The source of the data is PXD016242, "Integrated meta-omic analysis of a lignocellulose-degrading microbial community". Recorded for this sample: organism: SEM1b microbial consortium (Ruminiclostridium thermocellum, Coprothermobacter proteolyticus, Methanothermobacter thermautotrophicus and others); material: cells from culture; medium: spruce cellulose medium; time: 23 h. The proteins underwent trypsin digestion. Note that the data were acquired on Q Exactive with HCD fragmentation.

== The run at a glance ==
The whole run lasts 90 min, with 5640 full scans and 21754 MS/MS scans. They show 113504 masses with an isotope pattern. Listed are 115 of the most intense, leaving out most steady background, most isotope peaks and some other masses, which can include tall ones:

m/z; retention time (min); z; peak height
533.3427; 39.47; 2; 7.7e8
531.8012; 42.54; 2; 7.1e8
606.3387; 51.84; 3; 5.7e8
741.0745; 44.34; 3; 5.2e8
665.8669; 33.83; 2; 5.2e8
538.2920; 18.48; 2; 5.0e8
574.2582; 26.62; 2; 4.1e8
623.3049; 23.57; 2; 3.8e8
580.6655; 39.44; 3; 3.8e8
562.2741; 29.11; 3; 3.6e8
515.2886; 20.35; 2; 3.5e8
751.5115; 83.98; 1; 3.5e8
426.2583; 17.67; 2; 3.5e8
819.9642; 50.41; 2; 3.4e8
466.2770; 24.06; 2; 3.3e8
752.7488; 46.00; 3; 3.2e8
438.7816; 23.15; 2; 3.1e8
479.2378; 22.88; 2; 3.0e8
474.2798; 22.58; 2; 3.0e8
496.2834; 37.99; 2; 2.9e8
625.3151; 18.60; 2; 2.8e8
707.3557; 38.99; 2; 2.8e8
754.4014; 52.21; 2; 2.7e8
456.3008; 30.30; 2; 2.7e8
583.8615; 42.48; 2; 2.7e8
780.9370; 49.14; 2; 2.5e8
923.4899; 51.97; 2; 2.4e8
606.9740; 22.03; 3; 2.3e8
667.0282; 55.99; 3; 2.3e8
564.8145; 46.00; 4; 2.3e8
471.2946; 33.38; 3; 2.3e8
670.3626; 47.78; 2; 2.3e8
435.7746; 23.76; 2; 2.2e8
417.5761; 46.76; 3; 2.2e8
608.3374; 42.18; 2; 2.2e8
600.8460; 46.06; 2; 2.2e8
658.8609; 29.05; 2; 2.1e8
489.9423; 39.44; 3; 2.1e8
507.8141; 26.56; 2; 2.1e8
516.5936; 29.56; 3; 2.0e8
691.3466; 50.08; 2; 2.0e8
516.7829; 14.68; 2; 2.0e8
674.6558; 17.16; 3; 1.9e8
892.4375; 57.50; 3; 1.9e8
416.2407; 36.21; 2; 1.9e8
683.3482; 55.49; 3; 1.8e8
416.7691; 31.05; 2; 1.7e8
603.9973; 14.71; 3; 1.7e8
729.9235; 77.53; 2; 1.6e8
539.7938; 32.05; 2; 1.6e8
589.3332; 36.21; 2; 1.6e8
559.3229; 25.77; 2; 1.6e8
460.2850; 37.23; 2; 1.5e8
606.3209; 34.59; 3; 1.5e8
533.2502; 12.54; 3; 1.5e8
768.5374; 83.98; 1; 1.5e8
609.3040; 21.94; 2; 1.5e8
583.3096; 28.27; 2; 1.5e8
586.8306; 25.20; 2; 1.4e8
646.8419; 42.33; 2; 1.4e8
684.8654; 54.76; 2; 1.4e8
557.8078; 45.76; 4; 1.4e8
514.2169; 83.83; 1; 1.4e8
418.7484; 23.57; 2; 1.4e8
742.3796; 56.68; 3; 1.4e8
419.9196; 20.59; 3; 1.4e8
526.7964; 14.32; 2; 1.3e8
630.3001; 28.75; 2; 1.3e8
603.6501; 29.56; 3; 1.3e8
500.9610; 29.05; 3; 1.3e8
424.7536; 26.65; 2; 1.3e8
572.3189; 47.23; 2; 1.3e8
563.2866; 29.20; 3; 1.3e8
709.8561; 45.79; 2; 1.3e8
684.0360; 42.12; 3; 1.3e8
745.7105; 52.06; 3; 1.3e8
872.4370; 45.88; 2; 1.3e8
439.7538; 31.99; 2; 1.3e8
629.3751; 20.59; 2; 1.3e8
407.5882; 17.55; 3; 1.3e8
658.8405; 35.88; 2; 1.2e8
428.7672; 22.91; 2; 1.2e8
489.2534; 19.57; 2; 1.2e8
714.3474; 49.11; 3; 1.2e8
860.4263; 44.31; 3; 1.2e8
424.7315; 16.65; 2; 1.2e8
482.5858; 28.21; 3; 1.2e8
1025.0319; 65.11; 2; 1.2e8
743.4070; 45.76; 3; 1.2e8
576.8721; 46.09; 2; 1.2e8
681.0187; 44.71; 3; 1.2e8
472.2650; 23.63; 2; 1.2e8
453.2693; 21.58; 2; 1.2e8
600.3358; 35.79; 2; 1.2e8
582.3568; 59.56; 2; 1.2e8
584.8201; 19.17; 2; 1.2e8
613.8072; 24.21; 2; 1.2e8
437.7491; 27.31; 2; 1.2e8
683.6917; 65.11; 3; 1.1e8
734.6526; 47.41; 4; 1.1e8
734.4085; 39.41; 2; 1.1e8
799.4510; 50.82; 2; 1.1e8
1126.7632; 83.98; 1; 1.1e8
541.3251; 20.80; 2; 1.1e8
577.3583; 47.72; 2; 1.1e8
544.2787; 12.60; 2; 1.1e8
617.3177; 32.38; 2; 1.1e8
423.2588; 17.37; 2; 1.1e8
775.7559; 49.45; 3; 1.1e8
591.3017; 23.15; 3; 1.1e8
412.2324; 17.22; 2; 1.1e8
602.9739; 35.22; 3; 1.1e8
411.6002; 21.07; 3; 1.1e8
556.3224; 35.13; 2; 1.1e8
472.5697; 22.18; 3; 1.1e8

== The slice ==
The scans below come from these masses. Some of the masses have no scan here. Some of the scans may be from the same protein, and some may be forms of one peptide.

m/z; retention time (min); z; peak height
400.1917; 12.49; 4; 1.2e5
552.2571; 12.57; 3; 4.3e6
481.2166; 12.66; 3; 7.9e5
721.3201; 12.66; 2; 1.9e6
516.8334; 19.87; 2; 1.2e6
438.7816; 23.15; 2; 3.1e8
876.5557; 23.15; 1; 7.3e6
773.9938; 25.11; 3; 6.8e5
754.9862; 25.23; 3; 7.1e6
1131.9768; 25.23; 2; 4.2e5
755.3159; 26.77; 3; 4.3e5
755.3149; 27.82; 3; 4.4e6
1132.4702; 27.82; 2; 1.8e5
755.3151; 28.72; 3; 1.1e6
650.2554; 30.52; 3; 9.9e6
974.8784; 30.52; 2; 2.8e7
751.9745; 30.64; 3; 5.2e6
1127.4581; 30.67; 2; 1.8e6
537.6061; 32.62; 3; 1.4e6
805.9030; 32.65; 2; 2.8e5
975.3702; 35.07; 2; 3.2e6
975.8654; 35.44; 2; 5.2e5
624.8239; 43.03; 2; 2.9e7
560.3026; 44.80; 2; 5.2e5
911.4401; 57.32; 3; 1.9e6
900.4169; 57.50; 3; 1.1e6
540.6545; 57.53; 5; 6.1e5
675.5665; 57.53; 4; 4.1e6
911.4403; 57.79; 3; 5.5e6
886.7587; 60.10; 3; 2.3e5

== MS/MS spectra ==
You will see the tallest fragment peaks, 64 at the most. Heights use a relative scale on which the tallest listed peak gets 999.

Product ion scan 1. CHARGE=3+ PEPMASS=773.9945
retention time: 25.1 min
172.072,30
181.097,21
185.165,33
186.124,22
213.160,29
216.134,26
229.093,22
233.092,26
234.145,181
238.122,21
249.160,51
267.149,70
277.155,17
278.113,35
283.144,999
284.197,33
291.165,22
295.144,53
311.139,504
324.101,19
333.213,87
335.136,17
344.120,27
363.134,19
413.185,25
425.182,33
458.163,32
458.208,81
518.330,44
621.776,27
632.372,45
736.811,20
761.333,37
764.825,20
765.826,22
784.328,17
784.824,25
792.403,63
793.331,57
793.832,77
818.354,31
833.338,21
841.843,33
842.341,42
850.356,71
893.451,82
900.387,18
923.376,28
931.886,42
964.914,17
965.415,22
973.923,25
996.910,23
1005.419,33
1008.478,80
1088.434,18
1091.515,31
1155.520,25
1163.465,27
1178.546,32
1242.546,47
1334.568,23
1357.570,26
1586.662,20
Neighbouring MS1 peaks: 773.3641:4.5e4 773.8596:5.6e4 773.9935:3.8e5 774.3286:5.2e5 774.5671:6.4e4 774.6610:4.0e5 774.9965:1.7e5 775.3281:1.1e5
Ion assignments:
234.145 → y2 +SK
333.213 → y3 +V
518.330 → y4 +K(cam)
632.372 → y5 +N
792.403 → y6 +C(cam)
893.451 → y7 +T
1008.478 → y8 +D
1155.520 → y9 +M(ox)
1242.546 → y10 +S
621.776 → y10 2+
1357.570 → y11 +D
764.825 → y13 2+ +GN
793.331 → y14 2+ +G
850.356 → y15 2+ +N
931.886 → y16 2+ +Y
1005.419 → y17 2+ +F
311.139 → b2 +YF
458.208 → b3 +F
216.134 → y2-H2O
1091.515 → y9-CH4SO
1178.546 → y10-CH4SO
761.333 → y14-CH4SO 2+
784.328 → y14-H2O 2+
784.824 → y14-NH3 2+
818.354 → y15-CH4SO 2+
841.843 → y15-NH3 2+
923.376 → y16-NH3 2+
996.910 → y17-NH3 2+
283.144 → a2
172.072 → int. NG
229.093 → int. NGG
267.149 → int. FF-CO
278.113 → int. YN
295.144 → int. FF
335.136 → int. YNG
344.120 → int. GGND
425.182 → int. FYN
793.832 → y14 2+ isotope
842.341 → y15-NH3 2+ isotope
Best match: YFFYNGGNDSM(ox)DTC(cam)NK(cam)VSK (confidence 90%)

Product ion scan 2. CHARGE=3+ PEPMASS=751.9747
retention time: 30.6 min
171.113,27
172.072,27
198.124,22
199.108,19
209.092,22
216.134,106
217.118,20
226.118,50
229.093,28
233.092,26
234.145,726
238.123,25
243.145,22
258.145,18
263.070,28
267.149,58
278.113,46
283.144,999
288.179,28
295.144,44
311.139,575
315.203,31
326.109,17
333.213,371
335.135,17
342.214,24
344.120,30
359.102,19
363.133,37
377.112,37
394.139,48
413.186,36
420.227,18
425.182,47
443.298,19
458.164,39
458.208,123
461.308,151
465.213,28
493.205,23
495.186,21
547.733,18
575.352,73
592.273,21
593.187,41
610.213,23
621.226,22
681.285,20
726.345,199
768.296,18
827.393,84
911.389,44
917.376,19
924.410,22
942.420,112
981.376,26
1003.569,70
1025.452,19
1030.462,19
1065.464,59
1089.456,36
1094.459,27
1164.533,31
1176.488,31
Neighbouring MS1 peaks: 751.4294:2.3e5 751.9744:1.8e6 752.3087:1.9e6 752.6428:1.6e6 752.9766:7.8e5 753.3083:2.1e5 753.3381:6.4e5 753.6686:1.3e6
Relative to scan 1, this peptide measures about 66.06 Da lighter. Shared peaks include scan 1's b2, b3, y2 and y3. Moved by the same mass: that scan's y6 to 726.345, y7 to 827.393, y8 to 942.420, y9 to 1089.456, y10 to 1176.488.
Ion assignments:
234.145 → y2 +SK
333.213 → y3 +V
461.308 → y4 +K
575.352 → y5 +N
288.179 → y5 2+
726.345 → y6 +C(triox)
827.393 → y7 +T
942.420 → y8 +D
1089.456 → y9 +M(ox)
1176.488 → y10 +S
311.139 → b2 +YF
458.208 → b3 +F
216.134 → y2-H2O
217.118 → y2-NH3
315.203 → y3-H2O
443.298 → y4-H2O
924.410 → y8-H2O
1025.452 → y9-CH4SO
283.144 → a2
172.072 → int. NG
229.093 → int. NGG
243.145 → int. NK
263.070 → int. M(ox)D
267.149 → int. FF-CO
278.113 → int. YN
295.144 → int. FF
335.135 → int. YNG
342.214 → int. NKV
344.120 → int. GGND
394.139 → int. C(triox)NK
425.182 → int. FYN
493.205 → int. C(triox)NKV
495.186 → int. TC(triox)NK
Best match: YFFYNGGNDSM(ox)DTC(triox)NKVSK (confidence 90%)

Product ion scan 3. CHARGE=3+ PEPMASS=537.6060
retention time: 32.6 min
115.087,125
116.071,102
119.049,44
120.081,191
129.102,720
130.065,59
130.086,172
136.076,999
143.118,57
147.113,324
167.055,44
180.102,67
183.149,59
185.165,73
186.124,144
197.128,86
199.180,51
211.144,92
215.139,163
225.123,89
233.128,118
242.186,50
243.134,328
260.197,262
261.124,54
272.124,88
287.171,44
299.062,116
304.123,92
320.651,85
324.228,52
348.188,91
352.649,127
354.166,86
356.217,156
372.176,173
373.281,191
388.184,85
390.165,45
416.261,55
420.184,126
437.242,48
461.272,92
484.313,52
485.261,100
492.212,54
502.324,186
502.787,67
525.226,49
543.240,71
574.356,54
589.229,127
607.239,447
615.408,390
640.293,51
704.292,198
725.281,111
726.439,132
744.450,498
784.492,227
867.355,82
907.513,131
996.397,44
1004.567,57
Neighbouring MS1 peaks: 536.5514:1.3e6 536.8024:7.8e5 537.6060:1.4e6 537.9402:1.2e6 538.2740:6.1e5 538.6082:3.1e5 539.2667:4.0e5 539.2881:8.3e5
Ion assignments:
147.113 → y1 +K
260.197 → y2 +L
373.281 → y3 +L
502.324 → y4 +E
615.408 → y5 +L
744.450 → y6 +E
907.513 → y7 +Y
1004.567 → y8 +P
502.787 → y8 2+
492.212 → b4
607.239 → b5 +D
304.123 → b5 2+
704.292 → b6 +P
352.649 → b6 2+
867.355 → b7 +Y
996.397 → b8 +E
129.102 → y1-H2O
130.086 → y1-NH3
242.186 → y2-H2O
484.313 → y4-H2O
726.439 → y6-H2O
543.240 → b5-CH4SO
589.229 → b5-H2O
640.293 → b6-CH4SO
215.139 → int. EL-CO
225.123 → int. EL-H2O
233.128 → int. PY-CO
243.134 → int. EL
261.124 → int. PY
354.166 → int. ELE-H2O
356.217 → int. LEL
372.176 → int. ELE
390.165 → int. PYE
485.261 → int. ELEL
136.076 → imm. Y
Best match: M(ox)SKEDPYELELLK (confidence 99%)

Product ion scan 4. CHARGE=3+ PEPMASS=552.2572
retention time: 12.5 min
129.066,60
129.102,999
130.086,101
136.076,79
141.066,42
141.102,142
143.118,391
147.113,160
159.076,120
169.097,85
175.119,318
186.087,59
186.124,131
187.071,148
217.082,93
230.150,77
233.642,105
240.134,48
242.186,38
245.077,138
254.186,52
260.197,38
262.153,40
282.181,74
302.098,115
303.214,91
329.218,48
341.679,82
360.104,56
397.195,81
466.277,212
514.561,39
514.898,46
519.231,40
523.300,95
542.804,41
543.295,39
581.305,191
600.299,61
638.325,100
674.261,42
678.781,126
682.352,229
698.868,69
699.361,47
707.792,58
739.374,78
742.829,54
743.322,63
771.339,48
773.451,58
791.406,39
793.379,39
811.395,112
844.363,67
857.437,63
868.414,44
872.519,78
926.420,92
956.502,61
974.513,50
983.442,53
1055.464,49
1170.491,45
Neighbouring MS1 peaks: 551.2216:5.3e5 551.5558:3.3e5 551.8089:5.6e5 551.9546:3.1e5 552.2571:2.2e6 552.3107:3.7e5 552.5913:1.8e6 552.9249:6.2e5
Ion assignments:
175.119 → y1 +R
303.214 → y2 +K
466.277 → y3 +Y
233.642 → y3 2+
581.305 → y4 +D
682.352 → y5 +T
341.679 → y5 2+
811.395 → y6 +E
926.420 → y7 +D
1055.464 → y8 +E
1170.491 → y9 +D
678.781 → y11 2+ +DA
742.829 → y12 2+ +K
600.299 → b5
844.363 → b7 +ED
793.379 → y6-H2O
397.195 → y6-H2O 2+
519.231 → y8-H2O 2+
282.181 → b2-NH3
141.102 → b2-H2O 2+
143.118 → a1
159.076 → int. DA-CO
187.071 → int. DA
217.082 → int. TD
245.077 → int. DE
302.098 → int. DAD
360.104 → int. DED
136.076 → imm. Y
Best match: (cam)-LKDADEDETDYKR (confidence 55%) or LK(cam)DADEDETDYKR (confidence 20%)

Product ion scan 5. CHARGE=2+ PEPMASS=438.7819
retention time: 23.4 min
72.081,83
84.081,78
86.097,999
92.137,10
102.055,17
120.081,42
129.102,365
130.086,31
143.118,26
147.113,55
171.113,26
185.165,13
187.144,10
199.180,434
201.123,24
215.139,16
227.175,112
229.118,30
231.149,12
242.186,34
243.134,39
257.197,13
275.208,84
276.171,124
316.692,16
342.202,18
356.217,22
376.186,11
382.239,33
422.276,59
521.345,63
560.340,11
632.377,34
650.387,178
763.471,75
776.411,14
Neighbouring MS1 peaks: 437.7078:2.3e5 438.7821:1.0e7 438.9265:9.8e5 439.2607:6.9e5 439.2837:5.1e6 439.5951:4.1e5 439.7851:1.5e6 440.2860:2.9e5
Ion assignments:
147.113 → y1 +K
275.208 → y2 +K
422.276 → y3 +F
521.345 → y4 +V
650.387 → y5 +E
763.471 → y6 +L
382.239 → y6 2+
227.175 → b2 +LL
356.217 → b3 +E
129.102 → y1-H2O
130.086 → y1-NH3
257.197 → y2-H2O
632.377 → y5-H2O
316.692 → y5-H2O 2+
199.180 → a2
201.123 → int. EV-CO
215.139 → int. LE-CO
229.118 → int. EV
243.134 → int. LE
276.171 → int. FK
342.202 → int. LEV
376.186 → int. EVF
72.081 → imm. V
84.081 → imm. K-NH3
86.097 → imm. L/I
102.055 → imm. E
120.081 → imm. F
Best match: LLEVFKK (confidence 99%)

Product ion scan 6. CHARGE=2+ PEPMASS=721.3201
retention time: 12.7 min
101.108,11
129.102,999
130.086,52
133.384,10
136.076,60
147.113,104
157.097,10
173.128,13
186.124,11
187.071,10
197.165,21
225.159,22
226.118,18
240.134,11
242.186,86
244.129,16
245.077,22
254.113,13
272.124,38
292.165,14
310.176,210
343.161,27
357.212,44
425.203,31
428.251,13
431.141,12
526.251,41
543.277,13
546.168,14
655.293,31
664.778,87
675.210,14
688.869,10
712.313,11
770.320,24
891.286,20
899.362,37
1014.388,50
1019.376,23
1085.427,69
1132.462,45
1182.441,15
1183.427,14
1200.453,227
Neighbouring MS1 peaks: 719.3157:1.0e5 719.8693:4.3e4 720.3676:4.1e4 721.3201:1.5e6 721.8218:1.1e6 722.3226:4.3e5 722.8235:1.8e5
Ion assignments:
147.113 → y1 +K
310.176 → y2 +Y
425.203 → y3 +D
526.251 → y4 +T
655.293 → y5 +E
770.320 → y6 +D
899.362 → y7 +E
1014.388 → y8 +D
1085.427 → y9 +A
1200.453 → y10 +D
664.778 → y11 2+ +K
242.186 → b2 +LK
357.212 → b3 +D
428.251 → b4 +A
543.277 → b5 +D
1132.462 → b10
129.102 → y1-H2O
130.086 → y1-NH3
292.165 → y2-H2O
1182.441 → y10-H2O
1183.427 → y10-NH3
225.159 → b2-NH3
712.313 → precursor-H2O 2+
187.071 → int. DA
244.129 → int. KD
245.077 → int. DE
431.141 → int. DADE
101.108 → imm. K
136.076 → imm. Y
Best match: LKDADEDETDYK (confidence 99%)

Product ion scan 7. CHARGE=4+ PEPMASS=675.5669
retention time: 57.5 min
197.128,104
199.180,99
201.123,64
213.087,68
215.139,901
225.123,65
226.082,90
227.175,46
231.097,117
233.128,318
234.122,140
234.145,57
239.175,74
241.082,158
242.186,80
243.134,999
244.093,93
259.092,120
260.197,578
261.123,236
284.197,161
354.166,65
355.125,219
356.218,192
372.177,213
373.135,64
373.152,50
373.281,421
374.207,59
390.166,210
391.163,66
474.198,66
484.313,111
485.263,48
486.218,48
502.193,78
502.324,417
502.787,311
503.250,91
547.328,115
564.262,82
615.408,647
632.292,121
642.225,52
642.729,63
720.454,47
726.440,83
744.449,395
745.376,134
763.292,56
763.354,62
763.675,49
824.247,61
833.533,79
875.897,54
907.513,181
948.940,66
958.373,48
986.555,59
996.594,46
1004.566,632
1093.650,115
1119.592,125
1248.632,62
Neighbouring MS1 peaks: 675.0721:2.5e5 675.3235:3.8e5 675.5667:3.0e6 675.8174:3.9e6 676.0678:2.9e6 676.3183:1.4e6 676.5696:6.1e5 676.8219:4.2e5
Relative to scan 3, this peptide measures about 1088.44 Da heavier. Shared peaks include that scan's y2, y3, y4, y5, y6, y7, y8 and y8 2+.
Ion assignments:
260.197 → y2 +LK
373.281 → y3 +L
502.324 → y4 +E
615.408 → y5 +L
744.449 → y6 +E
907.513 → y7 +Y
1004.566 → y8 +P
502.787 → y8 2+
1119.592 → y9 +D
1248.632 → y10 +E
284.197 → b3 +GIL
242.186 → y2-H2O
484.313 → y4-H2O
726.440 → y6-H2O
986.555 → y8-H2O
354.166 → int. LEE-H2O
355.125 → int. EEN-H2O
356.218 → int. ILE
372.177 → int. LEE
373.135 → int. EEN
373.152 → int. ENF-H2O
390.166 → int. PYE
391.163 → int. ENF
485.263 → int. ILEE
486.218 → int. LEEN
503.250 → int. PYEL
632.292 → int. PYELE
745.376 → int. PYELEL
Best match: GILEENFFDM(ox)SKEDPYELELLK, carrying an aluminium ion in place of three protons (+23.958 Da) at an undetermined site (confidence 90%)

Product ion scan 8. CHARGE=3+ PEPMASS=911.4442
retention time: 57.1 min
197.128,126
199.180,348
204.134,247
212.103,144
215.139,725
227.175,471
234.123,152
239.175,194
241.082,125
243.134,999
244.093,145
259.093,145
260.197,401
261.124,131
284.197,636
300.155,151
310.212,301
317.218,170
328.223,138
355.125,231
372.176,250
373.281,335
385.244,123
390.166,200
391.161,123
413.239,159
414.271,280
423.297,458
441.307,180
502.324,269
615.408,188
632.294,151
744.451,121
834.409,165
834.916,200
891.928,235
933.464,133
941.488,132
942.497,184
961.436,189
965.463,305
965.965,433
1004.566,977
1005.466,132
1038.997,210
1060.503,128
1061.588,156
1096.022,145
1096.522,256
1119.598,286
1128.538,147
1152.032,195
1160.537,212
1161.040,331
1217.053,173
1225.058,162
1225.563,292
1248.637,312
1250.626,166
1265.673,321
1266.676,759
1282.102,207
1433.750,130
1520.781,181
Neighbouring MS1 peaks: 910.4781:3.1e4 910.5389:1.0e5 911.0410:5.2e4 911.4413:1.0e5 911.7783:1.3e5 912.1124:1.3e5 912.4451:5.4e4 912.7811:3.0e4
Against scan 7, this peptide measures about 33.07 Da heavier. Recurring here: that scan's y2, y3, y4, y5, y6, y8, y9 and y10.
Ion assignments:
260.197 → y2 +LK
373.281 → y3 +L
502.324 → y4 +E
615.408 → y5 +L
744.451 → y6 +E
1004.566 → y8 +PY
1119.598 → y9 +D
1248.637 → y10 +E
1433.750 → y11 +K(cam)
1520.781 → y12 +S
834.409 → y13 2+ +M(ox)
891.928 → y14 2+ +D
965.463 → y15 2+ +F
1038.997 → y16 2+ +F
1096.022 → y17 2+ +N
1160.537 → y18 2+ +E
1225.058 → y19 2+ +E
284.197 → b3 +GIL
413.239 → b4 +E
933.464 → y15-CH4SO 2+
1128.538 → y18-CH4SO 2+
1152.032 → y18-NH3 2+
385.244 → a4
372.176 → int. LEE
390.166 → int. PYE
391.161 → int. ENF
632.294 → int. PYELE
834.916 → y13 2+ isotope
965.965 → y15 2+ isotope
1096.522 → y17 2+ isotope
1161.040 → y18 2+ isotope
1225.563 → y19 2+ isotope
Best match: GILEENFFDM(ox)SK(cam)EDPYELELLK (confidence 90%)

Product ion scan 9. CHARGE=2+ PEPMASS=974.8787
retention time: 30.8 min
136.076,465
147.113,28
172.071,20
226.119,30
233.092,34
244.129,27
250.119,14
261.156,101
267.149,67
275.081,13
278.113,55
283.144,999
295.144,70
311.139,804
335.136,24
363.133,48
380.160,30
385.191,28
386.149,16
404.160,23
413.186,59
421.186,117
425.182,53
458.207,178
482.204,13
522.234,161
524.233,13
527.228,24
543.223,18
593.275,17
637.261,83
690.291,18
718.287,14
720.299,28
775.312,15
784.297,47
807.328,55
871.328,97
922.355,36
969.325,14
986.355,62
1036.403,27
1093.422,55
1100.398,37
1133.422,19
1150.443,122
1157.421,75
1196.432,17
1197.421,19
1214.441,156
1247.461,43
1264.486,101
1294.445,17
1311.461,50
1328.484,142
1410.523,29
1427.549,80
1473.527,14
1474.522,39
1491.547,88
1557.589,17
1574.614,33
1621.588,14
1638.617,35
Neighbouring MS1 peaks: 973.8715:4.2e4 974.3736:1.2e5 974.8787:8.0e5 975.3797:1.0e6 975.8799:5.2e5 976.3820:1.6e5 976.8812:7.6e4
Relative to scan 1, this peptide measures about 371.22 Da lighter. The peaks in common include that scan's b2 and b3. Shifted by that mass: scan 1's y4 to 147.113 (y1 here), y5 to 261.156 (y2 here), y6 to 421.186 (y3 here), y7 to 522.234 (y4 here), y8 to 637.261 (y5 here).
Ion assignments:
147.113 → y1 +K
261.156 → y2 +N
421.186 → y3 +C(cam)
522.234 → y4 +T
637.261 → y5 +D
784.297 → y6 +M(ox)
871.328 → y7 +S
986.355 → y8 +D
1100.398 → y9 +N
1157.421 → y10 +G
1214.441 → y11 +G
1328.484 → y12 +N
1491.547 → y13 +Y
1638.617 → y14 +F
311.139 → b2 +YF
458.207 → b3 +F
244.129 → y2-NH3
404.160 → y3-NH3
720.299 → y6-CH4SO
807.328 → y7-CH4SO
922.355 → y8-CH4SO
969.325 → y8-NH3
1036.403 → y9-CH4SO
1093.422 → y10-CH4SO
1150.443 → y11-CH4SO
1196.432 → y11-H2O
1197.421 → y11-NH3
1264.486 → y12-CH4SO
1311.461 → y12-NH3
1427.549 → y13-CH4SO
1473.527 → y13-H2O
1474.522 → y13-NH3
1574.614 → y14-CH4SO
1621.588 → y14-NH3
718.287 → b5-NH3
775.312 → b6-NH3
283.144 → a2
172.071 → int. NG
250.119 → int. YN-CO
267.149 → int. FF-CO
275.081 → int. C(cam)N
278.113 → int. YN
295.144 → int. FF
335.136 → int. YNG
425.182 → int. FYN
482.204 → int. FYNG
136.076 → imm. Y
Best match: YFFYNGGNDSM(ox)DTC(cam)NK (confidence 99%)

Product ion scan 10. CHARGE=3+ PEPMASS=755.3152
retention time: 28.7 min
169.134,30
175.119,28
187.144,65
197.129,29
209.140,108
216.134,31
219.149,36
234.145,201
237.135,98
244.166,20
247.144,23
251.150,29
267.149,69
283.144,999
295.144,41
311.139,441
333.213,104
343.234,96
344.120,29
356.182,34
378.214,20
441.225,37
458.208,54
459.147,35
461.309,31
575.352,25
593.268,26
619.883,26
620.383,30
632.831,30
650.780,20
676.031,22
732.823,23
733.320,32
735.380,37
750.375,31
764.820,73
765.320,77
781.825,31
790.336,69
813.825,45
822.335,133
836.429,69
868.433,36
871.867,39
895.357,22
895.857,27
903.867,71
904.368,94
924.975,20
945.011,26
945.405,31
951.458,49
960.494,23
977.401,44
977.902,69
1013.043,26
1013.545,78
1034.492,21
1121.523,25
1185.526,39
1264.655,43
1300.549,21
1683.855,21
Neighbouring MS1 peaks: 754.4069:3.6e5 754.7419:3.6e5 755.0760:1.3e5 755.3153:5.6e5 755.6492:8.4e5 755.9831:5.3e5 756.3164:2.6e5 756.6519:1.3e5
Against scan 1, this peptide measures about 56.04 Da lighter. Recurring here: that scan's b2, b3, y2 and y3. Moved by the same mass, divided by the ion's charge: that scan's y15 2+ to 822.335, y16 2+ to 903.867, y17 2+ to 977.401.
Ion assignments:
234.145 → y2 +SK
333.213 → y3 +V
461.309 → y4 +K
575.352 → y5 +N
735.380 → y6 +C(cam)
836.429 → y7 +T
951.458 → y8 +D
1185.526 → y10 +SM(ox)
593.268 → y10 2+
1300.549 → y11 +D
650.780 → y11 2+
764.820 → y14 2+ +GGN
822.335 → y15 2+ +N(deam)
903.867 → y16 2+ +Y
977.401 → y17 2+ +F
311.139 → b2 +YF
458.208 → b3 +F
216.134 → y2-H2O
1034.492 → y9-CH4SO
1121.523 → y10-CH4SO
732.823 → y14-CH4SO 2+
790.336 → y15-CH4SO 2+
813.825 → y15-NH3 2+
871.867 → y16-CH4SO 2+
895.357 → y16-NH3 2+
945.405 → y17-CH4SO 2+
283.144 → a2
267.149 → int. FF-CO
295.144 → int. FF
344.120 → int. N(deam)GGN
733.320 → y14-CH4SO 2+ isotope
765.320 → y14 2+ isotope
895.857 → y16-NH3 2+ isotope
904.368 → y16 2+ isotope
977.902 → y17 2+ isotope
Best match: YFFYN(deam)GGNDSM(ox)DTC(cam)NKVSK (confidence 90%) or YFFYNGGN(deam)DSM(ox)DTC(cam)NKVSK (confidence 5%)

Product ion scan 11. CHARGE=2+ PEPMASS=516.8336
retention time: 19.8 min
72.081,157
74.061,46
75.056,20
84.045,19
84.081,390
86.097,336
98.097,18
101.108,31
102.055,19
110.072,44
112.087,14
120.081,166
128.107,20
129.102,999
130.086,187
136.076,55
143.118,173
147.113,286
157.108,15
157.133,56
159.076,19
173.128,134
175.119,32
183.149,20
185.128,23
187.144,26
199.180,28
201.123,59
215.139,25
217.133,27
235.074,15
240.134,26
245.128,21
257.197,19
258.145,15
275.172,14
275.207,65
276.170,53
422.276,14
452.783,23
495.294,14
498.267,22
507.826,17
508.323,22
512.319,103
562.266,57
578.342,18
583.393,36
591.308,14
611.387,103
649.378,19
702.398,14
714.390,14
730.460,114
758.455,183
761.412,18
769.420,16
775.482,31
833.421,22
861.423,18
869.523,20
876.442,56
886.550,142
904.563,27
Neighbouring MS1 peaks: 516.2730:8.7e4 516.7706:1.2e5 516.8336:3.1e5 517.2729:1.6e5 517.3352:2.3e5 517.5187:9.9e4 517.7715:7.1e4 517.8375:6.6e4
Compared with scan 5, the neutral mass is about 156.10 Da heavier. Recurring here: that scan's y1, y2 and y3. Shifted by that mass: that scan's b3 to 512.319 (b4 here).
Ion assignments:
147.113 → y1 +K
275.207 → y2 +K
422.276 → y3 +F
512.319 → b4
611.387 → b5 +V
758.455 → b6 +F
886.550 → b7 +K
129.102 → y1-H2O
130.086 → y1-NH3
257.197 → y2-H2O
495.294 → b4-NH3
869.523 → b7-NH3
583.393 → a5
730.460 → a6
507.826 → precursor-H2O 2+
508.323 → precursor-NH3 2+
72.081 → imm. V
84.045 → imm. E-H2O
84.081 → imm. K-NH3
86.097 → imm. L/I
101.108 → imm. K
102.055 → imm. E
112.087 → imm. R-NH3
120.081 → imm. F
Best match: RLLEVFKK (confidence 99%)

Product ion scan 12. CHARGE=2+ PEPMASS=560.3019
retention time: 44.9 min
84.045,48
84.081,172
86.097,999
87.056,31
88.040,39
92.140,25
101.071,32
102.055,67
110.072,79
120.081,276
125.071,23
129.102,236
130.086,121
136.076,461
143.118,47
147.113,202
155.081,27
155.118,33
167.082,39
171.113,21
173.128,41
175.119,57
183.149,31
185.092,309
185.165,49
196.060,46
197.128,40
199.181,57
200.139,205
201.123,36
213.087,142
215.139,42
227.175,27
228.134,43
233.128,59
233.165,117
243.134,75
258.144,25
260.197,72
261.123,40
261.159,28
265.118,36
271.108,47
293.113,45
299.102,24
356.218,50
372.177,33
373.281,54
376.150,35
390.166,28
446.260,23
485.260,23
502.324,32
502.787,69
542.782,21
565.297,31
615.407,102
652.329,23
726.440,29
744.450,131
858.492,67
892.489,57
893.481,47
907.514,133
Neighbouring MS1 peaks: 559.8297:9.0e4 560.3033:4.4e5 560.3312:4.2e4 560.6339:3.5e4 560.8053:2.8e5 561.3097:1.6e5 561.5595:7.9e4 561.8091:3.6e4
Relative to scan 3, the neutral mass is about 491.21 Da lighter. The peaks in common include that scan's y1, y2, y3, y4, y5, y6, y7 and y8 2+. Shifted by that mass: that scan's b6 to 213.087 (b2 here), b7 to 376.150 (b3 here).
Ion assignments:
147.113 → y1 +K
260.197 → y2 +L
373.281 → y3 +L
502.324 → y4 +E
615.407 → y5 +L
744.450 → y6 +E
907.514 → y7 +Y
502.787 → y8 2+ +P
213.087 → b2 +DP
376.150 → b3 +Y
129.102 → y1-H2O
130.086 → y1-NH3
726.440 → y6-H2O
88.040 → a1
185.092 → a2
199.181 → int. LL-CO
215.139 → int. EL-CO
227.175 → int. LL
233.128 → int. PY-CO
243.134 → int. EL
261.123 → int. PY
265.118 → int. YE-CO
293.113 → int. YE
356.218 → int. LEL
372.177 → int. ELE
390.166 → int. PYE
485.260 → int. ELEL
84.045 → imm. E-H2O
84.081 → imm. K-NH3
86.097 → imm. L/I
102.055 → imm. E
136.076 → imm. Y
Best match: DPYELELLK (confidence 99%)

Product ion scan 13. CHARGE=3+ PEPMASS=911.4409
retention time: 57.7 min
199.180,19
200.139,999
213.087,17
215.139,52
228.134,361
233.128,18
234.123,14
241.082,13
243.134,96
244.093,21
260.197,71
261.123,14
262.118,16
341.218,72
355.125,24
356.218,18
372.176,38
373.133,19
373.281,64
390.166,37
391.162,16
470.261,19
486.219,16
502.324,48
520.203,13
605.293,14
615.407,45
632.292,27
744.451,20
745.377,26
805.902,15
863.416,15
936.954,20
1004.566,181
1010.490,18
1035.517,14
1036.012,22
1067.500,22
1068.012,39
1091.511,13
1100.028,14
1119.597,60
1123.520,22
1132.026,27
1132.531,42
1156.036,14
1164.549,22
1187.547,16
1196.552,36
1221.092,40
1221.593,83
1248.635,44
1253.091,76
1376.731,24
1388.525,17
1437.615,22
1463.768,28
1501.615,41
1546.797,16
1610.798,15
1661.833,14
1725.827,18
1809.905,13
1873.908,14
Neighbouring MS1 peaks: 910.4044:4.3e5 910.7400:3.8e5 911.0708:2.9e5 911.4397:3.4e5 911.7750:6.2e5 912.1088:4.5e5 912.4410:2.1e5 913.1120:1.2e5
Same precursor as scan 8. A modification may sit on another residue here, which would move the fragments between the two sites. Recurring here: scan 8's y2, y3, y4, y5, y6, y8, y9 and y10.
Ion assignments:
260.197 → y2 +LK
373.281 → y3 +L
502.324 → y4 +E
615.407 → y5 +L
744.451 → y6 +E
1004.566 → y8 +PY
1119.597 → y9 +D
1248.635 → y10 +E
1376.731 → y11 +K
1463.768 → y12 +S
1610.798 → y13 +M(ox)
805.902 → y13 2+
1725.827 → y14 +D
863.416 → y14 2+
936.954 → y15 2+ +F
1010.490 → y16 2+ +F
1067.500 → y17 2+ +N
1132.026 → y18 2+ +E
1196.552 → y19 2+ +E
1253.091 → y20 2+ +L
228.134 → b2 +(cam)-GI
341.218 → b3 +L
470.261 → b4 +E
1546.797 → y13-CH4SO
1661.833 → y14-CH4SO
1100.028 → y18-CH4SO 2+
1123.520 → y18-NH3 2+
1164.549 → y19-CH4SO 2+
1187.547 → y19-H2O 2+
1221.092 → y20-CH4SO 2+
200.139 → a2
213.087 → int. DP
215.139 → int. LE-CO
233.128 → int. PY-CO
234.123 → int. NF-CO
243.134 → int. LE
244.093 → int. EN
261.123 → int. PY
262.118 → int. NF
355.125 → int. EEN-H2O
356.218 → int. ILE
372.176 → int. LEE
373.133 → int. EEN
390.166 → int. PYE
391.162 → int. ENF
486.219 → int. LEEN
520.203 → int. EENF
632.292 → int. PYELE
745.377 → int. PYELEL
1132.531 → y18 2+ isotope
1221.593 → y20-CH4SO 2+ isotope
Best match: (cam)-GILEENFFDM(ox)SKEDPYELELLK (confidence 70%)

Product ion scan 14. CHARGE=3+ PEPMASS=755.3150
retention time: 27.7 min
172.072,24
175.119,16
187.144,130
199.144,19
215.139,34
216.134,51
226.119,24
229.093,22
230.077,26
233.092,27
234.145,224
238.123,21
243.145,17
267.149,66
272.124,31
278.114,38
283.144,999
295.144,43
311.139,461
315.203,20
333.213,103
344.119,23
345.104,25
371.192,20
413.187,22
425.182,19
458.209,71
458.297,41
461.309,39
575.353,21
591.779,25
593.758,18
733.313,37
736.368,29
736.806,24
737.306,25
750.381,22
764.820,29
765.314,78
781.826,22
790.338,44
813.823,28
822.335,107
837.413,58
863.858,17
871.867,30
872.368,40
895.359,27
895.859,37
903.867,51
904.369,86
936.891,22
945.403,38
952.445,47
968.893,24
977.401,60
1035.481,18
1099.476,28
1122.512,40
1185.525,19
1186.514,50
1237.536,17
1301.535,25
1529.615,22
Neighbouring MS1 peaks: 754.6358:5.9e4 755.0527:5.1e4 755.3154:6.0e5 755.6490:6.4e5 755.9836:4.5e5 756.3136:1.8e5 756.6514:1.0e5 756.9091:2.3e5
Same precursor as scan 10. A modification may sit on another residue here, which would move the fragments between the two sites. Shared peaks include that scan's b2, b3, y2, y3, y4, y15 2+, y16 2+ and y17 2+.
Ion assignments:
234.145 → y2 +SK
333.213 → y3 +V
461.309 → y4 +K
736.368 → y6 +C(cam)N(deam)
837.413 → y7 +T
952.445 → y8 +D
1099.476 → y9 +M(ox)
1186.514 → y10 +S
593.758 → y10 2+
1301.535 → y11 +D
736.806 → y13 2+ +GN
1529.615 → y14 +G
765.314 → y14 2+
822.335 → y15 2+ +N
903.867 → y16 2+ +Y
977.401 → y17 2+ +F
311.139 → b2 +YF
458.209 → b3 +F
216.134 → y2-H2O
315.203 → y3-H2O
1035.481 → y9-CH4SO
1122.512 → y10-CH4SO
1237.536 → y11-CH4SO
733.313 → y14-CH4SO 2+
790.338 → y15-CH4SO 2+
813.823 → y15-NH3 2+
871.867 → y16-CH4SO 2+
895.359 → y16-NH3 2+
945.403 → y17-CH4SO 2+
968.893 → y17-NH3 2+
283.144 → a2
172.072 → int. NG
229.093 → int. NGG
230.077 → int. ND
267.149 → int. FF-CO
278.114 → int. YN
295.144 → int. FF
344.119 → int. GGND
425.182 → int. FYN
737.306 → y13 2+ isotope
872.368 → y16-CH4SO 2+ isotope
895.859 → y16-NH3 2+ isotope
904.369 → y16 2+ isotope
Best match: YFFYNGGNDSM(ox)DTC(cam)N(deam)KVSK (confidence 98%)

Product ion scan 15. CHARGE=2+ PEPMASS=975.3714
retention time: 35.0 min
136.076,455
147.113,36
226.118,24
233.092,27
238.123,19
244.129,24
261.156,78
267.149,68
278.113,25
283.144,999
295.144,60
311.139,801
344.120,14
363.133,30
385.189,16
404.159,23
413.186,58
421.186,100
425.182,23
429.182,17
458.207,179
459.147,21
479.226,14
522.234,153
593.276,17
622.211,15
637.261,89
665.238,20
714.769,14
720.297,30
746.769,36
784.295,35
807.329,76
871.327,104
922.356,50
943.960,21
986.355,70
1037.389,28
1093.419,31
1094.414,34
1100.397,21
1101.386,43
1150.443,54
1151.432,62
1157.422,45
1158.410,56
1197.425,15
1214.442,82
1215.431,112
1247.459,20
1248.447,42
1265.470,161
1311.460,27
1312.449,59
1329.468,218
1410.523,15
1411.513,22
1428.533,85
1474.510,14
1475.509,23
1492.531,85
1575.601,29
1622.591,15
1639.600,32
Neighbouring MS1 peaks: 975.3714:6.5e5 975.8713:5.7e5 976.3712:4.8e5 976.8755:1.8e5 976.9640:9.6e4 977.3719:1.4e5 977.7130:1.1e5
Against scan 9, this peptide measures about 0.99 Da heavier. The peaks in common include that scan's y4, y5, y6, y7, y8, y9, y10 and y11. Moved by the same mass: that scan's y12 to 1329.468, y13 to 1492.531, y14 to 1639.600.
Ion assignments:
147.113 → y1 +K
261.156 → y2 +N
421.186 → y3 +C(cam)
522.234 → y4 +T
637.261 → y5 +D
784.295 → y6 +M(ox)
871.327 → y7 +S
986.355 → y8 +D
1100.397 → y9 +N
1157.422 → y10 +G
1214.442 → y11 +G
1329.468 → y12 +N(deam)
665.238 → y12 2+
1492.531 → y13 +Y
746.769 → y13 2+
1639.600 → y14 +F
311.139 → b2 +YF
458.207 → b3 +F
244.129 → y2-NH3
404.159 → y3-NH3
720.297 → y6-CH4SO
807.329 → y7-CH4SO
922.356 → y8-CH4SO
1093.419 → y10-CH4SO
1150.443 → y11-CH4SO
1197.425 → y11-NH3
1265.470 → y12-CH4SO
1311.460 → y12-H2O
1312.449 → y12-NH3
1428.533 → y13-CH4SO
1474.510 → y13-H2O
1475.509 → y13-NH3
714.769 → y13-CH4SO 2+
1575.601 → y14-CH4SO
283.144 → a2
267.149 → int. FF-CO
295.144 → int. FF
344.120 → int. N(deam)GGN
136.076 → imm. Y
1094.414 → y10-CH4SO isotope
Best match: YFFYN(deam)GGNDSM(ox)DTC(cam)NK (confidence 70%) or YFFYNGGN(deam)DSM(ox)DTC(cam)NK (confidence 30%)

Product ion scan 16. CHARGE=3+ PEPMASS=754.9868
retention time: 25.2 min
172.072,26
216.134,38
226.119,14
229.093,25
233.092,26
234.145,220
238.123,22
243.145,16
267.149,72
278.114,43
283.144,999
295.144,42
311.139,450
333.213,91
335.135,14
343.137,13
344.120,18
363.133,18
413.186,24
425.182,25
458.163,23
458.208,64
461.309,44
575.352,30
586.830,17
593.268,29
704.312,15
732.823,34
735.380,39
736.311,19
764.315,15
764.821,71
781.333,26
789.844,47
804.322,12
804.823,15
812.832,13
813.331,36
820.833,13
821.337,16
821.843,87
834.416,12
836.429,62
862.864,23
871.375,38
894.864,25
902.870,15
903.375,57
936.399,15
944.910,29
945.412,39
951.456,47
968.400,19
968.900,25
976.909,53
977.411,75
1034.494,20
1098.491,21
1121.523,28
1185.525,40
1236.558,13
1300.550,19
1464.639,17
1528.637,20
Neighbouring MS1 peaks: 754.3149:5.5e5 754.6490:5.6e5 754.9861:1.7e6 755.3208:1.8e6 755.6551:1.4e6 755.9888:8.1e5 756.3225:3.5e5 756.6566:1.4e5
Compared with scan 1, the neutral mass is about 57.02 Da lighter. Recurring here: that scan's b2, b3, y2 and y3. Moved by the same mass: that scan's y4 to 461.309, y5 to 575.352, y6 to 735.380, y7 to 836.429, y8 to 951.456.
Ion assignments:
234.145 → y2 +SK
333.213 → y3 +V
461.309 → y4 +K
575.352 → y5 +N
735.380 → y6 +C(cam)
836.429 → y7 +T
951.456 → y8 +D
1098.491 → y9 +M(ox)
1185.525 → y10 +S
593.268 → y10 2+
1300.550 → y11 +D
736.311 → y13 2+ +GN
1528.637 → y14 +G
764.821 → y14 2+
821.843 → y15 2+ +N
903.375 → y16 2+ +Y
976.909 → y17 2+ +F
311.139 → b2 +YF
458.208 → b3 +F
216.134 → y2-H2O
1034.494 → y9-CH4SO
1121.523 → y10-CH4SO
1236.558 → y11-CH4SO
704.312 → y13-CH4SO 2+
1464.639 → y14-CH4SO
732.823 → y14-CH4SO 2+
789.844 → y15-CH4SO 2+
812.832 → y15-H2O 2+
813.331 → y15-NH3 2+
871.375 → y16-CH4SO 2+
894.864 → y16-NH3 2+
944.910 → y17-CH4SO 2+
968.400 → y17-NH3 2+
283.144 → a2
172.072 → int. NG
229.093 → int. NGG
243.145 → int. NK
267.149 → int. FF-CO
278.114 → int. YN
295.144 → int. FF
335.135 → int. YNG
343.137 → int. NGGN
344.120 → int. GGND
425.182 → int. FYN
945.412 → y17-CH4SO 2+ isotope
968.900 → y17-NH3 2+ isotope
977.411 → y17 2+ isotope
Best match: YFFYNGGNDSM(ox)DTC(cam)NKVSK (confidence 99%)

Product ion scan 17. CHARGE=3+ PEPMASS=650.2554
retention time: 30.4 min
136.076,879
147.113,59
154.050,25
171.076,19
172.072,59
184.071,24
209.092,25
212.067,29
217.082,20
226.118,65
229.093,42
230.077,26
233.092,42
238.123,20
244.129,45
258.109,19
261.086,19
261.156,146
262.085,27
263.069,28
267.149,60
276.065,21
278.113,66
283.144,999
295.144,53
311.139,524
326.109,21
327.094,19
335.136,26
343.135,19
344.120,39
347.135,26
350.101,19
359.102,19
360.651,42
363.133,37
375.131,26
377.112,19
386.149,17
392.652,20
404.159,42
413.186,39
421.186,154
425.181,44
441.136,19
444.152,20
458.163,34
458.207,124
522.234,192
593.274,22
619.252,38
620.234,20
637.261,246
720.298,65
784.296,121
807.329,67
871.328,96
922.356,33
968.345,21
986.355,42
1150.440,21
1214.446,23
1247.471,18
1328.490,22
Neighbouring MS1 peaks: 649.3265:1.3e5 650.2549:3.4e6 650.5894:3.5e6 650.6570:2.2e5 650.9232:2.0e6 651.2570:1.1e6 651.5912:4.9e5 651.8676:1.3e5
The same neutral mass as scan 9, in a different charge state and at about the same time. Shared peaks include that scan's y3, y4, y5, y6, y7, y8, y11 and y12.
Ion assignments:
147.113 → y1 +K
261.156 → y2 +N
421.186 → y3 +C(cam)
522.234 → y4 +T
637.261 → y5 +D
784.296 → y6 +M(ox)
392.652 → y6 2+
871.328 → y7 +S
986.355 → y8 +D
1214.446 → y11 +GGN
1328.490 → y12 +N
311.139 → b2 +YF
458.207 → b3 +F
244.129 → y2-NH3
404.159 → y3-NH3
619.252 → y5-H2O
620.234 → y5-NH3
720.298 → y6-CH4SO
360.651 → y6-CH4SO 2+
807.329 → y7-CH4SO
922.356 → y8-CH4SO
968.345 → y8-H2O
1150.440 → y11-CH4SO
283.144 → a2
172.072 → int. NG
217.082 → int. DT
229.093 → int. NGG
230.077 → int. ND
262.085 → int. TC(cam)
263.069 → int. M(ox)D
267.149 → int. FF-CO
278.113 → int. YN
295.144 → int. FF
335.136 → int. YNG
343.135 → int. NGGN
344.120 → int. GGND
350.101 → int. DSM(ox)
359.102 → int. DTC(cam)-H2O
377.112 → int. DTC(cam)
425.181 → int. FYN
136.076 → imm. Y
Best match: YFFYNGGNDSM(ox)DTC(cam)NK (confidence 99%)

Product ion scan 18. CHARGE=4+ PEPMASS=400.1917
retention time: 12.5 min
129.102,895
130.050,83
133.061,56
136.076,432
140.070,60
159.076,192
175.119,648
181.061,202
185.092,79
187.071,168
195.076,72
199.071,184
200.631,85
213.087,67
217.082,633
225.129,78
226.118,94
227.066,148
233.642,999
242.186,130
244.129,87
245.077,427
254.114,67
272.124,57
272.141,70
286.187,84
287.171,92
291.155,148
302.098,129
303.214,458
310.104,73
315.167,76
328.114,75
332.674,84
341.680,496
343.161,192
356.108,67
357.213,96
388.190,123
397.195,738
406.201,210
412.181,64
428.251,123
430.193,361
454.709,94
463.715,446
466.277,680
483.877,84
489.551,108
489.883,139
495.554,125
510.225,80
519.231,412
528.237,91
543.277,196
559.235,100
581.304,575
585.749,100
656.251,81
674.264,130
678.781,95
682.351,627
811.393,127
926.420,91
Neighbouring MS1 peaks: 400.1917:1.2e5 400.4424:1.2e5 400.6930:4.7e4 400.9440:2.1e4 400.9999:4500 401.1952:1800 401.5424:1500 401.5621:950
Relative to scan 6, the neutral mass is about 156.11 Da heavier. Recurring here: scan 6's b2, b3, b4 and b5. Moved by the same mass: scan 6's y2 to 466.277 (y3 here), y3 to 581.304 (y4 here), y4 to 682.351 (y5 here), y5 to 811.393 (y6 here), y6 to 926.420 (y7 here).
Ion assignments:
175.119 → y1 +R
303.214 → y2 +K
466.277 → y3 +Y
233.642 → y3 2+
581.304 → y4 +D
291.155 → y4 2+
682.351 → y5 +T
341.680 → y5 2+
811.393 → y6 +E
406.201 → y6 2+
926.420 → y7 +D
463.715 → y7 2+
528.237 → y8 2+ +E
585.749 → y9 2+ +D
678.781 → y11 2+ +DA
495.554 → y12 3+ +K
242.186 → b2 +LK
357.213 → b3 +D
428.251 → b4 +A
543.277 → b5 +D
272.141 → b5 2+
286.187 → y2-NH3
225.129 → y3-NH3 2+
332.674 → y5-H2O 2+
397.195 → y6-H2O 2+
454.709 → y7-H2O 2+
519.231 → y8-H2O 2+
159.076 → int. DA-CO
187.071 → int. DA
199.071 → int. TD-H2O
217.082 → int. TD
227.066 → int. DE-H2O
244.129 → int. KD
245.077 → int. DE
302.098 → int. DAD
315.167 → int. KDA
430.193 → int. KDAD
136.076 → imm. Y
Best match: LKDADEDETDYKR (confidence 99%)

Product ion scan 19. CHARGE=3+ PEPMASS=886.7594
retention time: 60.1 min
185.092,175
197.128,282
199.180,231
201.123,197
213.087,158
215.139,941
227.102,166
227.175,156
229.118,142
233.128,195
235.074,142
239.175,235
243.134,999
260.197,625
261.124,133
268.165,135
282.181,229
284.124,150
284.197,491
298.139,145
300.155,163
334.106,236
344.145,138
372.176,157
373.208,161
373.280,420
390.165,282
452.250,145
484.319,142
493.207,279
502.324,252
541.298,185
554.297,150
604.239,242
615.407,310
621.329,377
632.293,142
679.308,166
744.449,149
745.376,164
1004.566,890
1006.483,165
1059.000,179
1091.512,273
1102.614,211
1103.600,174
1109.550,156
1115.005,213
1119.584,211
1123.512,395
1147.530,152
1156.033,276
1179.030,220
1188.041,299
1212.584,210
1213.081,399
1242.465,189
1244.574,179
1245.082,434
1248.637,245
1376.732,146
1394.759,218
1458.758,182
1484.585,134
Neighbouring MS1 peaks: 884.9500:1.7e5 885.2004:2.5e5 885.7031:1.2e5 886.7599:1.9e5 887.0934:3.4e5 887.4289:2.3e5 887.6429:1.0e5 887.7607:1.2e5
Against scan 8, the neutral mass is about 74.05 Da lighter. Shared peaks include scan 8's y2, y3, y4, y5, y6, y8, y9 and y10. Moved by the same mass, divided by the ion's charge: scan 8's y17 2+ to 1059.000, y18 2+ to 1123.512, y19 2+ to 1188.041.
Ion assignments:
260.197 → y2 +LK
373.280 → y3 +L
502.324 → y4 +E
615.407 → y5 +L
744.449 → y6 +E
1004.566 → y8 +PY
1119.584 → y9 +D
1248.637 → y10 +E
1376.732 → y11 +K
1059.000 → y17 2+
1123.512 → y18 2+ +E
1188.041 → y19 2+ +E
1244.574 → y20 2+ +L
284.197 → b3 +GIL
1091.512 → y18-CH4SO 2+
1115.005 → y18-NH3 2+
1156.033 → y19-CH4SO 2+
1179.030 → y19-H2O 2+
1212.584 → y20-CH4SO 2+
372.176 → int. LEE
390.165 → int. PYE
632.293 → int. PYELE
745.376 → int. PYELEL
1213.081 → y20-CH4SO 2+ isotope
1245.082 → y20 2+ isotope
Best match: GILEEN(-nh3)FFDM(ox)SKEDPYELELLK (confidence 70%)

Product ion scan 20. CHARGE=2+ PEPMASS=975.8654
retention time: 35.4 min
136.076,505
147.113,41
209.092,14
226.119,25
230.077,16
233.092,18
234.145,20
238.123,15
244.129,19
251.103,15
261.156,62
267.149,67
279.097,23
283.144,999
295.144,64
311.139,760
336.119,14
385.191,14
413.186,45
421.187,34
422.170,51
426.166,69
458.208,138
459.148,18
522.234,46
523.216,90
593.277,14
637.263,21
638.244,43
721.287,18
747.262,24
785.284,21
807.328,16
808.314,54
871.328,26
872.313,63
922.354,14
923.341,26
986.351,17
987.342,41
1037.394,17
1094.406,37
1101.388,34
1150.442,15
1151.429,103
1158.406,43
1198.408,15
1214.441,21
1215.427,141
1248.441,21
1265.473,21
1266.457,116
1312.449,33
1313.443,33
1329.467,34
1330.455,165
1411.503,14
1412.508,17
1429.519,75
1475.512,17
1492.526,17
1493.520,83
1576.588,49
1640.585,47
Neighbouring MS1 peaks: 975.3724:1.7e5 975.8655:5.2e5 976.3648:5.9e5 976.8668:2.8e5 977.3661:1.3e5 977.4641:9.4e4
Against scan 17, this peptide measures about 1.97 Da heavier. Recurring here: that scan's b2, b3 and y1. Shifted by that mass: scan 17's y12 to 1330.455.
Ion assignments:
147.113 → y1 +K
422.170 → y3 +C(cam)N(deam)
523.216 → y4 +T
638.244 → y5 +D
785.284 → y6 +M(ox)
872.313 → y7 +S
987.342 → y8 +D
1101.388 → y9 +N
1158.406 → y10 +G
1215.427 → y11 +G
1330.455 → y12 +N(deam)
1493.520 → y13 +Y
747.262 → y13 2+
1640.585 → y14 +F
311.139 → b2 +YF
458.208 → b3 +F
244.129 → y2-H2O
721.287 → y6-CH4SO
808.314 → y7-CH4SO
923.341 → y8-CH4SO
1094.406 → y10-CH4SO
1151.429 → y11-CH4SO
1198.408 → y11-NH3
1266.457 → y12-CH4SO
1312.449 → y12-H2O
1429.519 → y13-CH4SO
1475.512 → y13-H2O
1576.588 → y14-CH4SO
283.144 → a2
230.077 → int. ND
251.103 → int. YN(deam)-CO
267.149 → int. FF-CO
279.097 → int. YN(deam)
295.144 → int. FF
336.119 → int. YN(deam)G
426.166 → int. FYN(deam)
136.076 → imm. Y
1313.443 → y12-H2O isotope
Best match: YFFYN(deam)GGNDSM(ox)DTC(cam)N(deam)K (confidence 80%) or YFFYN(deam)GGN(deam)DSM(ox)DTC(cam)NK (confidence 15%)

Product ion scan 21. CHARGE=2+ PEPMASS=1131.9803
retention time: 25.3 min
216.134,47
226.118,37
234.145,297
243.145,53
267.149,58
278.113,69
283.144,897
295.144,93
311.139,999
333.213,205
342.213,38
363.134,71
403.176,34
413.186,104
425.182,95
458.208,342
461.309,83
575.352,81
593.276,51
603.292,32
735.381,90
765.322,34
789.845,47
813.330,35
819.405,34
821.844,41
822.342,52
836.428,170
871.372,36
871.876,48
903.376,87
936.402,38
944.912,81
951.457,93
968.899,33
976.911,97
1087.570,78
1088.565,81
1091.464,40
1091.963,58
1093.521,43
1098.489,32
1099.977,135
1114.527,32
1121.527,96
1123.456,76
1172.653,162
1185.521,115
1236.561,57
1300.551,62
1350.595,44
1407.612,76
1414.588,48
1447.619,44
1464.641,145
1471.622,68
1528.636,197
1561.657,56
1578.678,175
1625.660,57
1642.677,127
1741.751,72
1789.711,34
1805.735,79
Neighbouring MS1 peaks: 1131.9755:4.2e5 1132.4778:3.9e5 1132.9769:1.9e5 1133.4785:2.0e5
The same neutral mass as scan 16, in a different charge state and at about the same time. The peaks in common include scan 16's y8, y9, y10, y11, y14, y15 2+, y16 2+ and y17 2+.
Ion assignments:
234.145 → y2 +SK
333.213 → y3 +V
461.309 → y4 +K
575.352 → y5 +N
735.381 → y6 +C(cam)
836.428 → y7 +T
951.457 → y8 +D
1098.489 → y9 +M(ox)
1185.521 → y10 +S
1300.551 → y11 +D
1414.588 → y12 +N
1471.622 → y13 +G
1528.636 → y14 +G
1642.677 → y15 +N
821.844 → y15 2+
1805.735 → y16 +Y
903.376 → y16 2+
976.911 → y17 2+ +F
311.139 → b2 +YF
458.208 → b3 +F
216.134 → y2-H2O
819.405 → y7-NH3
1121.527 → y10-CH4SO
1350.595 → y12-CH4SO
1407.612 → y13-CH4SO
1464.641 → y14-CH4SO
1578.678 → y15-CH4SO
1625.660 → y15-NH3
789.845 → y15-CH4SO 2+
813.330 → y15-NH3 2+
1741.751 → y16-CH4SO
871.372 → y16-CH4SO 2+
944.912 → y17-CH4SO 2+
283.144 → a2
1099.977 → precursor-CH4SO 2+
1123.456 → precursor-NH3 2+
243.145 → int. NK
267.149 → int. FF-CO
278.113 → int. YN
295.144 → int. FF
342.213 → int. NKV
403.176 → int. C(cam)NK
425.182 → int. FYN
822.342 → y15 2+ isotope
871.876 → y16-CH4SO 2+ isotope
Best match: YFFYNGGNDSM(ox)DTC(cam)NKVSK (confidence 99%)

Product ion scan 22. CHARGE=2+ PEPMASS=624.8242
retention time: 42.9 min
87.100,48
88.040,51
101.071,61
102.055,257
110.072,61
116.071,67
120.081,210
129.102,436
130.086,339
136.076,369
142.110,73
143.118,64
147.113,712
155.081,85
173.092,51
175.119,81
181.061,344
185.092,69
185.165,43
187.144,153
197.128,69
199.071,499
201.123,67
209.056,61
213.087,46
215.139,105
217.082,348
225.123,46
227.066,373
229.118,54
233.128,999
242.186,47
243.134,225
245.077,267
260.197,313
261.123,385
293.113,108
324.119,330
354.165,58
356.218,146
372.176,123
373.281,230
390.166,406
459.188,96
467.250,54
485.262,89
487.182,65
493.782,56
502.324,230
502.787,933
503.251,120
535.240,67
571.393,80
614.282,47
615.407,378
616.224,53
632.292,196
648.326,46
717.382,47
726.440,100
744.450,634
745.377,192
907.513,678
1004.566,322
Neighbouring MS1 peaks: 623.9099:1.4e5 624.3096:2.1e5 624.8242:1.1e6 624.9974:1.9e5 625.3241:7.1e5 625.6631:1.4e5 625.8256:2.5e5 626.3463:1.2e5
Relative to scan 12, the neutral mass is about 129.04 Da heavier. Recurring here: that scan's y1, y2, y3, y4, y5, y6, y7 and y8 2+.
Ion assignments:
147.113 → y1 +K
260.197 → y2 +L
373.281 → y3 +L
502.324 → y4 +E
615.407 → y5 +L
744.450 → y6 +E
907.513 → y7 +Y
1004.566 → y8 +P
502.787 → y8 2+
245.077 → b2 +ED
129.102 → y1-H2O
130.086 → y1-NH3
242.186 → y2-H2O
726.440 → y6-H2O
493.782 → y8-H2O 2+
227.066 → b2-H2O
324.119 → b3-H2O
487.182 → b4-H2O
616.224 → b5-H2O
102.055 → a1
217.082 → a2
185.092 → int. DP-CO
213.087 → int. DP
215.139 → int. EL-CO
225.123 → int. EL-H2O
233.128 → int. PY-CO
243.134 → int. EL
261.123 → int. PY
293.113 → int. YE
354.165 → int. ELE-H2O
356.218 → int. LEL
372.176 → int. ELE
390.166 → int. PYE
485.262 → int. ELEL
503.251 → int. PYEL
535.240 → int. YELE
632.292 → int. PYELE
745.377 → int. PYELEL
88.040 → imm. D
136.076 → imm. Y
Best match: EDPYELELLK (confidence 99%)

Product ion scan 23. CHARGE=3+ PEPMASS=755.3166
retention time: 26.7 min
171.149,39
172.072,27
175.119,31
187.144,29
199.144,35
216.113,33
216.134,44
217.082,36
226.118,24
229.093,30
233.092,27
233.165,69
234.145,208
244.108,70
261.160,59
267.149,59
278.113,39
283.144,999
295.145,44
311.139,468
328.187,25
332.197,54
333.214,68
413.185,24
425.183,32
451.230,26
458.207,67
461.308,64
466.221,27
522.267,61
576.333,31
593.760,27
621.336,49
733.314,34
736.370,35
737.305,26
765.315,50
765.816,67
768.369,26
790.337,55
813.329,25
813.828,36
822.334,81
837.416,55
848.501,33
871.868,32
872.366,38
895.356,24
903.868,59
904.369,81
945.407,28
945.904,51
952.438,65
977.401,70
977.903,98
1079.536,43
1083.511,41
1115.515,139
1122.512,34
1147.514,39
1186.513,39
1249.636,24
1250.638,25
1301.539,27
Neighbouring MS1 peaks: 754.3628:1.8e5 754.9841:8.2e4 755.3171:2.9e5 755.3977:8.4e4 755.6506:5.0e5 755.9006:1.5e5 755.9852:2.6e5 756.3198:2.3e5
The same precursor as scan 10, but 2 min earlier. A modification may sit on another residue here, which would move the fragments between the two sites. Recurring here: that scan's b2, b3, y2, y3, y4, y15 2+, y16 2+ and y17 2+.
Ion assignments:
234.145 → y2 +SK
333.214 → y3 +V
461.308 → y4 +K
576.333 → y5 +N(deam)
736.370 → y6 +C(cam)
837.416 → y7 +T
952.438 → y8 +D
1186.513 → y10 +SM(ox)
593.760 → y10 2+
1301.539 → y11 +D
765.315 → y14 2+ +GGN
822.334 → y15 2+ +N
903.868 → y16 2+ +Y
977.401 → y17 2+ +F
311.139 → b2 +YF
458.207 → b3 +F
216.134 → y2-H2O
1122.512 → y10-CH4SO
733.314 → y14-CH4SO 2+
790.337 → y15-CH4SO 2+
813.329 → y15-H2O 2+
813.828 → y15-NH3 2+
871.868 → y16-CH4SO 2+
895.356 → y16-NH3 2+
945.407 → y17-CH4SO 2+
283.144 → a2
172.072 → int. NG
217.082 → int. DT
229.093 → int. NGG
267.149 → int. FF-CO
278.113 → int. YN
295.145 → int. FF
425.183 → int. FYN
765.816 → y14 2+ isotope
872.366 → y16-CH4SO 2+ isotope
904.369 → y16 2+ isotope
945.904 → y17-CH4SO 2+ isotope
977.903 → y17 2+ isotope
Best match: YFFYNGGNDSM(ox)DTC(cam)N(deam)KVSK (confidence 99%)

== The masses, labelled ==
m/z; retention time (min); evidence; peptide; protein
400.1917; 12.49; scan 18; LKDADEDETDYKR; pfp
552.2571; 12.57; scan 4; (cam)-LKDADEDETDYKR (uncertain); pfp, if the peptide is right
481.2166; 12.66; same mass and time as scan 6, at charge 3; LKDADEDETDYK; pfp
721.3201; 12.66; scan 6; LKDADEDETDYK; pfp
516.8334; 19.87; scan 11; RLLEVFKK; pfp
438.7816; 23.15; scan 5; LLEVFKK; pfp
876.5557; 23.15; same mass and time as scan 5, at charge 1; LLEVFKK; pfp
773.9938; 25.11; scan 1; YFFYNGGNDSM(ox)DTC(cam)NK(cam)VSK; pfp
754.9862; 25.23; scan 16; YFFYNGGNDSM(ox)DTC(cam)NKVSK; pfp
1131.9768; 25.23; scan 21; YFFYNGGNDSM(ox)DTC(cam)NKVSK; pfp
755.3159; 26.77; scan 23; YFFYNGGNDSM(ox)DTC(cam)N(deam)KVSK; pfp
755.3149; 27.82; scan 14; YFFYNGGNDSM(ox)DTC(cam)N(deam)KVSK; pfp
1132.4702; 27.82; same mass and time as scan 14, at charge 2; YFFYNGGNDSM(ox)DTC(cam)N(deam)KVSK; pfp
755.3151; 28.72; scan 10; YFFYN(deam)GGNDSM(ox)DTC(cam)NKVSK (site uncertain); pfp
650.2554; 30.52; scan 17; YFFYNGGNDSM(ox)DTC(cam)NK; pfp
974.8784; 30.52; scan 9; YFFYNGGNDSM(ox)DTC(cam)NK; pfp
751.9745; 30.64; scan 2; YFFYNGGNDSM(ox)DTC(triox)NKVSK; pfp
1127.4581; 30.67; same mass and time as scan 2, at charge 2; YFFYNGGNDSM(ox)DTC(triox)NKVSK; pfp
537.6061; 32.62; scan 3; M(ox)SKEDPYELELLK; pfp
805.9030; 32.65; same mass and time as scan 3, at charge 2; M(ox)SKEDPYELELLK; pfp
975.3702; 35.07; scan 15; YFFYN(deam)GGNDSM(ox)DTC(cam)NK (site uncertain); pfp
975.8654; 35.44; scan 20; YFFYN(deam)GGNDSM(ox)DTC(cam)N(deam)K (site uncertain); pfp
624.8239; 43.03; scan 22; EDPYELELLK; pfp
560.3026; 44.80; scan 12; DPYELELLK; pfp
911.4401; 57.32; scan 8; GILEENFFDM(ox)SK(cam)EDPYELELLK; pfp
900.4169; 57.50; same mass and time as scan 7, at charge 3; GILEENFFDM(ox)SKEDPYELELLK and an aluminium ion in place of three protons (+23.958 Da), position not fixed by the fragments; pfp
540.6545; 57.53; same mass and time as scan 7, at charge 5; GILEENFFDM(ox)SKEDPYELELLK and an aluminium ion in place of three protons (+23.958 Da), position not fixed by the fragments; pfp
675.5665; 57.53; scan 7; GILEENFFDM(ox)SKEDPYELELLK, carrying an aluminium ion in place of three protons (+23.958 Da) at an undetermined site; pfp
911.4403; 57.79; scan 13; (cam)-GILEENFFDM(ox)SKEDPYELELLK (uncertain); pfp, if the peptide is right
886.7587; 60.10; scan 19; GILEEN(-nh3)FFDM(ox)SKEDPYELELLK (uncertain); pfp, if the peptide is right

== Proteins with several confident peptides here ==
- Scans 1, 2, 3, 5, 6, 7, 8, 9, 10, 11, 12, 14, 15, 16, 17, 18, 20, 21, 22 and 23: 10 peptides of Pyrophosphate--fructose 6-phosphate 1-phosphotransferase (pfp, A3DCA6, Acetivibrio thermocellus). These scans cover residues 49-70, 84-103 and 108-126 of its 415 residues. Scans 4, 13 and 19 may belong here too.